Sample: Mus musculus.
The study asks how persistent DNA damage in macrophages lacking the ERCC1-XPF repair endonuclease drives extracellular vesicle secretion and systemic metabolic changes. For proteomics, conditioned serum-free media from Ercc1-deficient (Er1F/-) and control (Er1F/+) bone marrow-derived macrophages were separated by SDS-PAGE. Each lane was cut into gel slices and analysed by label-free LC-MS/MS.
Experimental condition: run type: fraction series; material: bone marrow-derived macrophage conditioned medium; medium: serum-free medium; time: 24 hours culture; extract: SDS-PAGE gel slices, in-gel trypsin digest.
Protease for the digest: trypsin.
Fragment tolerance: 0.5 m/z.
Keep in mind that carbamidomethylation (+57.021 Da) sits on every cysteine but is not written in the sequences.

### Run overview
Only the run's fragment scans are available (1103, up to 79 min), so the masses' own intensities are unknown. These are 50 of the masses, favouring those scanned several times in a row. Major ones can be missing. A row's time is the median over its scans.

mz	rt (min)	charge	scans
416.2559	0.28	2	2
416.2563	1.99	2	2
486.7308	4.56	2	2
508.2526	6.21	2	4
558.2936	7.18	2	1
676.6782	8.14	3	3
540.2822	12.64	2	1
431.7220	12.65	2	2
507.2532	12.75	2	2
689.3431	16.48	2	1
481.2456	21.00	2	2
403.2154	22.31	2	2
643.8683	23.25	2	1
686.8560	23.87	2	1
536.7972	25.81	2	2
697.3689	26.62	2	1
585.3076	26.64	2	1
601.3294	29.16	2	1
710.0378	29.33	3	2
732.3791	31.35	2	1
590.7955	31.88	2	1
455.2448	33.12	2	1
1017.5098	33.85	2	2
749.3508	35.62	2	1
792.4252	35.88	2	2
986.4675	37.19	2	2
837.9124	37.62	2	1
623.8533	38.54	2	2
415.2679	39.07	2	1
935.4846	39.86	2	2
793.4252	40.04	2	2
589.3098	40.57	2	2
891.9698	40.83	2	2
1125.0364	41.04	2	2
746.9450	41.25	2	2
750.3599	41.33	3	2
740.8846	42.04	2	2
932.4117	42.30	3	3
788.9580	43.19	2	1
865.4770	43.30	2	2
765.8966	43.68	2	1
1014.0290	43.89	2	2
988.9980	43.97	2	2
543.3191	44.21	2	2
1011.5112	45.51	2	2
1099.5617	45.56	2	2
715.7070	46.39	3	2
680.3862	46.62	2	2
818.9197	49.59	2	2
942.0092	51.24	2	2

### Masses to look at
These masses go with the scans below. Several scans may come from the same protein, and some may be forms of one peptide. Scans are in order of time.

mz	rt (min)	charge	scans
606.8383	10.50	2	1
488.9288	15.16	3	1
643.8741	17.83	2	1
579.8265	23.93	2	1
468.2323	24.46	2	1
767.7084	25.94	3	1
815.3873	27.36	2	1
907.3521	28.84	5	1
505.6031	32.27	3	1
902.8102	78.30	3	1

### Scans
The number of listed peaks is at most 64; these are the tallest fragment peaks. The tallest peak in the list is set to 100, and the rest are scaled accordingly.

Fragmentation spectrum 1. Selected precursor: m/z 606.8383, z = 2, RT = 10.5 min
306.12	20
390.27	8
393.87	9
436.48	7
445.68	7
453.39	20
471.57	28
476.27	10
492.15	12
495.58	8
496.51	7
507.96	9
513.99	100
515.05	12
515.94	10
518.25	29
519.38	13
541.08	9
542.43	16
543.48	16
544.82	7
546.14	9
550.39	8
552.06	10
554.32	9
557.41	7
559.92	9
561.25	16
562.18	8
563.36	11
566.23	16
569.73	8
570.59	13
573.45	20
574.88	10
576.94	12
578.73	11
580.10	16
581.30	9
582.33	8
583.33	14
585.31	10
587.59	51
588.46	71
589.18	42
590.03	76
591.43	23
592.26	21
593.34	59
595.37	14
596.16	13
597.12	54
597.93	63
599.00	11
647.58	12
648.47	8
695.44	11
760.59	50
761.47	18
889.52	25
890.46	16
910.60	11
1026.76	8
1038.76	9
Marked peaks: 390.27 y3 +SKR; 518.25 y4 +K; 647.58 y5 +E; 760.59 y6 +L; 889.52 y7 +E; 445.68 y7(2+); 1026.76 y8 +H; 513.99 y8(2+); 563.36 y9(2+) +V; 453.39 b4; 566.23 b5 +L; 695.44 b6 +E; 910.60 b8 +KS; 1038.76 b9 +K; 436.48 y7-18(2+); 306.12 b3-18; 597.93 p-18(2+); 519.38 y4 M+1; 761.47 y6 M+1; 890.46 y7 M+1
Best hit: SVHELEKSKR [near certain]
Protein: Myosin-9 (Myh9, Q8VDD5)

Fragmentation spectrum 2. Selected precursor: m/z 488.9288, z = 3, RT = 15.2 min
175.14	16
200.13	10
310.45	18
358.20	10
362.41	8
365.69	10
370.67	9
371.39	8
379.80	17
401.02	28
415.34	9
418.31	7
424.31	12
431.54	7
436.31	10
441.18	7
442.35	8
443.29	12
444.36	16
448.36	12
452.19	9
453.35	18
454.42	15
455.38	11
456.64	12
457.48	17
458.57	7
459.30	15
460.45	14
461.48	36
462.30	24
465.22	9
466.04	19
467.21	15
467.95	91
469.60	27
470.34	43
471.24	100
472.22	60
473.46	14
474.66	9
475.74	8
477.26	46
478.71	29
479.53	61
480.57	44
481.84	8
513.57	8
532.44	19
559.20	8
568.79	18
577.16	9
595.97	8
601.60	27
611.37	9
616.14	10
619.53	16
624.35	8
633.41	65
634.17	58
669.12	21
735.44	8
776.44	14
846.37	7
Marked peaks: 362.41 y3 +KSK; 461.48 y4 +V; 532.44 y5 +A; 619.53 y6 +S; 310.45 y6(2+); 448.36 y8(2+) +M[Oxidation]E; 577.16 y10(2+) +QE; 633.41 y11(2+) +L; 200.13 b2 +AK; 441.18 b4 +LQ; 846.37 b7 +EM[Oxidation]E; 444.36 y4-17; 624.35 y11-18(2+)
Best hit: AKLQEM[Oxidation]ESAVKSK [near certain]
Protein: Myosin-9 (Myh9, Q8VDD5)

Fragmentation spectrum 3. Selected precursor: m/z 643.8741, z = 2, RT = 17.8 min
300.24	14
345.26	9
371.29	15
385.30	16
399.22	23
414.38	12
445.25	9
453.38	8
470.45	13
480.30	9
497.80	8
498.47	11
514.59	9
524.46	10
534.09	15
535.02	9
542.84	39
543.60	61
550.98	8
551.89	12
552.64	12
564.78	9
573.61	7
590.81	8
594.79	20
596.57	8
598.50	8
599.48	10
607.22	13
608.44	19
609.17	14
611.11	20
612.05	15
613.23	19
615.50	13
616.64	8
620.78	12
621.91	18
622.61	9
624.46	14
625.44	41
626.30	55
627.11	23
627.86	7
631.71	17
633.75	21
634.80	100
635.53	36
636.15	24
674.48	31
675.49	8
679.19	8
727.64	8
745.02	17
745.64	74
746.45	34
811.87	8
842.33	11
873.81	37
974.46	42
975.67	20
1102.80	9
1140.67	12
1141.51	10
Marked peaks: 445.25 y4; 573.61 y5 +Q; 674.48 y6 +T; 745.64 y7 +A; 873.81 y8 +K; 974.46 y9 +T; 1102.80 y10 +Q; 551.89 y10(2+); 608.44 y11(2+) +L; 414.38 b4; 613.23 b6 +KA; 842.33 b8 +TQ; 1140.67 b11 +QGL; 300.24 y3-17; 524.46 b5-18; 634.80 p-18(2+); 675.49 y6 M+1; 746.45 y7 M+1; 1141.51 b11 M+1
Best hit: ALQTKATQQGLK [near certain]
Protein: Fatty acid synthase (Fasn, P19096)

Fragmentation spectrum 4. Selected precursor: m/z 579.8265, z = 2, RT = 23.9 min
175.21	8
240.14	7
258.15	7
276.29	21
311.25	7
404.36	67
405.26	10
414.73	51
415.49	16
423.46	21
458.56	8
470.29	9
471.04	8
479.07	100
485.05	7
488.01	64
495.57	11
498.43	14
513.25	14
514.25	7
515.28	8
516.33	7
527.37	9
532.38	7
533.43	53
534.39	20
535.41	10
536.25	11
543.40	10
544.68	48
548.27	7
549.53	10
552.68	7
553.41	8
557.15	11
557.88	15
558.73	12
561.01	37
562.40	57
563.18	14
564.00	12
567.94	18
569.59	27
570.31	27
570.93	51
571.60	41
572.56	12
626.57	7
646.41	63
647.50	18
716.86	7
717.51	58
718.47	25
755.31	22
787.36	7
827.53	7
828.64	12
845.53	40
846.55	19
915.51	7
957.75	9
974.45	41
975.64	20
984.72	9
Marked peaks: 175.21 y1 +R; 276.29 y2 +T; 404.36 y3 +K; 533.43 y4 +E; 646.41 y5 +L; 717.51 y6 +A; 845.53 y7 +Q; 423.46 y7(2+); 974.45 y8 +E; 488.01 y8(2+); 544.68 y9(2+) +L; 513.25 b5; 626.57 b6 +L; 755.31 b7 +E; 984.72 b9 +KT; 258.15 y2-18; 515.28 y4-18; 827.53 y7-18; 570.93 p-18(2+); 405.26 y3 M+1; 534.39 y4 M+1; 647.50 y5 M+1; 718.47 y6 M+1; 846.55 y7 M+1; 975.64 y8 M+1
Best hit: ALEQALEKTR [near certain]
Protein: Aminopeptidase N (Anpep, P97449)

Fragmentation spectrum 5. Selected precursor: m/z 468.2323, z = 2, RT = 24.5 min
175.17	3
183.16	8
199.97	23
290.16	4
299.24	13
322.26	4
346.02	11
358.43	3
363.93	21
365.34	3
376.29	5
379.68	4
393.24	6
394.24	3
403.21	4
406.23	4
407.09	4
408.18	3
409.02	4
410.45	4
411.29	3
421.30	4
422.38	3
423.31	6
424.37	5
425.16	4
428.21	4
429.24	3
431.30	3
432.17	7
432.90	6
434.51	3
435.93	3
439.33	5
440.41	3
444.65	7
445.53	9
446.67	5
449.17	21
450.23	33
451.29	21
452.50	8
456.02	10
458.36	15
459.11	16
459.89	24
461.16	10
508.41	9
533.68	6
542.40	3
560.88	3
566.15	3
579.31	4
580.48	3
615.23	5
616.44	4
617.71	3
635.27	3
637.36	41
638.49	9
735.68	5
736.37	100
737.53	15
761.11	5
Marked peaks: 175.17 y1 +R; 322.26 y2 +F; 393.24 y3 +A; 508.41 y4 +D; 637.36 y5 +E; 736.37 y6 +V; 299.24 b3 +AQV; 428.21 b4 +E; 183.16 b2-17; 459.11 p-18(2+); 638.49 y5 M+1; 737.53 y6 M+1
Best hit: AQVEDAFR [near certain]
Protein: Fatty acid synthase (Fasn, P19096)

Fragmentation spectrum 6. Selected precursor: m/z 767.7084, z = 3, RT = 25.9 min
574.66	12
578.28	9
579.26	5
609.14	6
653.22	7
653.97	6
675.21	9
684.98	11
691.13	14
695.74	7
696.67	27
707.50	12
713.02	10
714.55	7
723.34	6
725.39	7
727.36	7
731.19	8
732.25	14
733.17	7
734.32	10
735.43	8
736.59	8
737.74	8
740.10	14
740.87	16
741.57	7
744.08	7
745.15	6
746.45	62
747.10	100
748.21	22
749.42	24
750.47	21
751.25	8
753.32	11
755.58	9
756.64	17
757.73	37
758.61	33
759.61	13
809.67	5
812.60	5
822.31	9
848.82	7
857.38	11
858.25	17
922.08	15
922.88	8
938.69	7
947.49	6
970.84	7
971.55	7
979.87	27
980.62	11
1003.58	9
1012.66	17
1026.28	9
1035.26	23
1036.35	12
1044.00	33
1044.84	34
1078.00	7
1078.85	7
Marked peaks: 578.28 y4; 757.73 y12(2+); 822.31 y13(2+) +K; 857.38 y14(2+) +A; 922.08 y15(2+) +E; 979.87 y16(2+) +D; 1044.00 y17(2+) +E; 1078.00 b18(2+); 707.50 y5 or y11(2+); 734.32 y18(3+) or b13(2+)
Best hit: TLEDEAKTHEAQIQEM[Oxidation]RQK [near certain]
Protein: Myosin-9 (Myh9, Q8VDD5)

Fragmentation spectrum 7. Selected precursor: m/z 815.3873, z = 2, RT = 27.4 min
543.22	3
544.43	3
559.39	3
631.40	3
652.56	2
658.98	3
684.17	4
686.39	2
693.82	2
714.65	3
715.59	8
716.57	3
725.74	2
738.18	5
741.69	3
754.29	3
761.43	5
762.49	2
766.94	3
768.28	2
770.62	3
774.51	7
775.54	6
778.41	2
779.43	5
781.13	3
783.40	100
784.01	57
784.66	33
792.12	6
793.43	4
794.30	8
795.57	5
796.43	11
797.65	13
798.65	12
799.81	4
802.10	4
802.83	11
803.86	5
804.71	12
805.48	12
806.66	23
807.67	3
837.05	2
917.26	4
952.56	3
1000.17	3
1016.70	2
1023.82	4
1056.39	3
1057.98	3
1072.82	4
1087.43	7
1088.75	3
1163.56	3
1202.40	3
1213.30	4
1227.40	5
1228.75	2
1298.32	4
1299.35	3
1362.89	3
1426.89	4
Marked peaks: 1087.43 y9; 1202.40 y10 +D; 543.22 b5; 761.43 b7 +AF; 917.26 b8 +R; 1227.40 b10 +YM[Oxidation]; 762.49 b7 M+1
Best hit: AQVEDAFRYM[Oxidation]AQGK [very likely]
Protein: Fatty acid synthase (Fasn, P19096)

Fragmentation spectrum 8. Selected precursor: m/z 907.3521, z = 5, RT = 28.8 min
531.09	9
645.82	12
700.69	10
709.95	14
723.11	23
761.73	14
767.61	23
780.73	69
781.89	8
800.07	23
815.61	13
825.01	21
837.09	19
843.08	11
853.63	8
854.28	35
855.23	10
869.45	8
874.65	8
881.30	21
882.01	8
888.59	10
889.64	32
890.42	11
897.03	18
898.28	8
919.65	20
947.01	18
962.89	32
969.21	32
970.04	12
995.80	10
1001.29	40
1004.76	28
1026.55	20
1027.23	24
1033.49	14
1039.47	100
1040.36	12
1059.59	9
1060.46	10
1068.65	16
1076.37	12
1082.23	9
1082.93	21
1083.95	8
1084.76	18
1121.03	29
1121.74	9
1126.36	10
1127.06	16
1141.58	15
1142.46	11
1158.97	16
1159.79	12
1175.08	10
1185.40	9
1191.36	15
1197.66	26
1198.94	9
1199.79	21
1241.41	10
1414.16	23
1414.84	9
Marked peaks: none
Best hit: no confident match

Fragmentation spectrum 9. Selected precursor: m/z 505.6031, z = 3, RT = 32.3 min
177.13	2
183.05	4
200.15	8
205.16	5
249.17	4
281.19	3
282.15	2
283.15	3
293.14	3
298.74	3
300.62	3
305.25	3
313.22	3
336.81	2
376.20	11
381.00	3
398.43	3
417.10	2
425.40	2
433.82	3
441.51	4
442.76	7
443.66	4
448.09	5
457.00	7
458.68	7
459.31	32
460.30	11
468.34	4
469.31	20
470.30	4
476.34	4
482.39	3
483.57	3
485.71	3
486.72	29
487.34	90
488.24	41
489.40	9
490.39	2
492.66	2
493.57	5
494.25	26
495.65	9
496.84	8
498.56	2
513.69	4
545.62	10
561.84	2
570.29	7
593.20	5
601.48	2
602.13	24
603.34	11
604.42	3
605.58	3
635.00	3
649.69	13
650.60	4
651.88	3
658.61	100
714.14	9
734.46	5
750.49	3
Marked peaks: 305.25 y3 +SAK; 376.20 y4 +A; 750.49 y7 +FNL; 545.62 y10(2+) +HDS; 602.13 y11(2+) +I; 658.61 y12(2+) +I; 313.22 b3 +AQI; 649.69 b12(2+) or y12-18(2+)
Best hit: AQIIHDSFNLASAK [near certain]
Protein: Aminopeptidase N (Anpep, P97449)

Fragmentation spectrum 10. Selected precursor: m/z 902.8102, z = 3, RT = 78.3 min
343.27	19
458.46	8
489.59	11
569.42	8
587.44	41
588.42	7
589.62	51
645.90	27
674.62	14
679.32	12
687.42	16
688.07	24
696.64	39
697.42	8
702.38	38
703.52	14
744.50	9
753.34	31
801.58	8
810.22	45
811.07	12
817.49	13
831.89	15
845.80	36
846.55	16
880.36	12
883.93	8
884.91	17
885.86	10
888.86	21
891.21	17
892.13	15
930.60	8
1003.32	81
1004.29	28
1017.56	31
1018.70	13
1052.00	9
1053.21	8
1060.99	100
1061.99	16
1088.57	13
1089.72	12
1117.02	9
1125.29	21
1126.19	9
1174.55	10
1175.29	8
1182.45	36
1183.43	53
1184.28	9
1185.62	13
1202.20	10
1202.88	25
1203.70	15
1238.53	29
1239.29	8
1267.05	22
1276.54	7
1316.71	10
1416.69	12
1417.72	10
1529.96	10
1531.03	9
Marked peaks: 569.42 y16(3+); 1202.20 y23(2+); 883.93 y25(3+) +MD; 702.38 b20(3+); 1117.02 b22(2+) +GA; 753.34 b7-18 or y22-18(3+)
Best hit: GMDKILLSSGRDAALM[Oxidation]VTNDGATILK [toss-up]; alternatively GM[Oxidation]DKILLSSGRDAALMVTNDGATILK [long shot]
Protein: T-complex protein 1 subunit beta (Cct2, P80314), if the peptide is right

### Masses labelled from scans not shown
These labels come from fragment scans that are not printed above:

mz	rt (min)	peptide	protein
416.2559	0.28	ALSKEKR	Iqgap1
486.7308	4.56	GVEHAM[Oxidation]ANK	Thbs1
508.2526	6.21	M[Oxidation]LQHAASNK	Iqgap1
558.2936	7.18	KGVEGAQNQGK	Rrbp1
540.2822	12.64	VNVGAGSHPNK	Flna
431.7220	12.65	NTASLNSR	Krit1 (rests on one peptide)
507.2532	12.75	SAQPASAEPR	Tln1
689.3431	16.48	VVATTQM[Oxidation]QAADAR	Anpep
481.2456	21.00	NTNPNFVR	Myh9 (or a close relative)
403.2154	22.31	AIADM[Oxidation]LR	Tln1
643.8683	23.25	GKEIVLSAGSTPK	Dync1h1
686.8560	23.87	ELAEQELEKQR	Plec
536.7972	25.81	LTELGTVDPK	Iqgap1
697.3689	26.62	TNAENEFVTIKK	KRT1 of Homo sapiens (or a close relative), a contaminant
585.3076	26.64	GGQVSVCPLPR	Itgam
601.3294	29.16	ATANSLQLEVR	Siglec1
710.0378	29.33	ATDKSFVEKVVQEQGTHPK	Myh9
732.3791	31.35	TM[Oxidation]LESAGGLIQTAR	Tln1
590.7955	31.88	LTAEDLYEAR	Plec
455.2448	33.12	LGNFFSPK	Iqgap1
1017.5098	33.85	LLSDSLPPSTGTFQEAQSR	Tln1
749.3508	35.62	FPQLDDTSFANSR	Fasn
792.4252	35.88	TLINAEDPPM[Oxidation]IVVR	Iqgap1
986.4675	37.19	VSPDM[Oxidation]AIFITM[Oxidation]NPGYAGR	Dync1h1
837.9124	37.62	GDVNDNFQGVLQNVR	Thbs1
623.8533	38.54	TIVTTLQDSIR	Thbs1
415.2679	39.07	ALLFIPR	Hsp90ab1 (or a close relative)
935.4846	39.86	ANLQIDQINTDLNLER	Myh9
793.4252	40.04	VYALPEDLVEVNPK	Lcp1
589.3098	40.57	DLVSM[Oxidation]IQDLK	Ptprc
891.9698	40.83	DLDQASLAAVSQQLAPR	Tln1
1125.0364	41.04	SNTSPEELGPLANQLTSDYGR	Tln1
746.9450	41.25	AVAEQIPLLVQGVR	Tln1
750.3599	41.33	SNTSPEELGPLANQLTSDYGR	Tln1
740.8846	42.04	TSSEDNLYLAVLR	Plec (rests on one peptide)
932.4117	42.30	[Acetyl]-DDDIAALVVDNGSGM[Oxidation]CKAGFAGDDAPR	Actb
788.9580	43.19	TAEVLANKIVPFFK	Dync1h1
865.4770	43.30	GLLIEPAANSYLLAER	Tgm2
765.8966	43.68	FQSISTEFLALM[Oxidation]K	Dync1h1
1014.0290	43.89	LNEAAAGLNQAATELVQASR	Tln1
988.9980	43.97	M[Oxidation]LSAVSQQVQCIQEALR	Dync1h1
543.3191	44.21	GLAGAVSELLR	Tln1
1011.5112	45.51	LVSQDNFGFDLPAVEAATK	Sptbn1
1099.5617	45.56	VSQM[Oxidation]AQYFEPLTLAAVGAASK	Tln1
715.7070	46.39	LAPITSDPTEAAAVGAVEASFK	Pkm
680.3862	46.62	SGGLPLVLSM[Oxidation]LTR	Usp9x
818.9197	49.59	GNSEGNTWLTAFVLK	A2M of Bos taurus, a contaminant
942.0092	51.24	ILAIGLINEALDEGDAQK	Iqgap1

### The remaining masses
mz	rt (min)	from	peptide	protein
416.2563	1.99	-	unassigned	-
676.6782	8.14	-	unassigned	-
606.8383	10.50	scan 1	SVHELEKSKR	Myh9
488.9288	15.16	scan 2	AKLQEM[Oxidation]ESAVKSK	Myh9
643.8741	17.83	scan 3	ALQTKATQQGLK	Fasn
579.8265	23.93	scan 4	ALEQALEKTR	Anpep
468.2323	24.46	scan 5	AQVEDAFR	Fasn
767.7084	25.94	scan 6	TLEDEAKTHEAQIQEM[Oxidation]RQK	Myh9
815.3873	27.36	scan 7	AQVEDAFRYM[Oxidation]AQGK	Fasn
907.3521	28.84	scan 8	unassigned	-
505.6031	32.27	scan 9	AQIIHDSFNLASAK	Anpep
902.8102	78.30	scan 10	GMDKILLSSGRDAALM[Oxidation]VTNDGATILK (uncertain)	Cct2, if the peptide is right

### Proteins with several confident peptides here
- Scans 1, 2 and 6: 3 peptides of Myosin-9 (Myh9, Q8VDD5). These scans cover residues 1175-1193, 1519-1528 and 1792-1804 of its 1960 residues.
- Scans 3, 5 and 7: 3 peptides of Fatty acid synthase (Fasn, P19096). These scans cover residues 1148-1159 and 1827-1840 of its 2504 residues.
- Scans 4 and 9: 2 peptides of Aminopeptidase N (Anpep, P97449). These scans cover residues 658-671 and 935-944 of its 966 residues.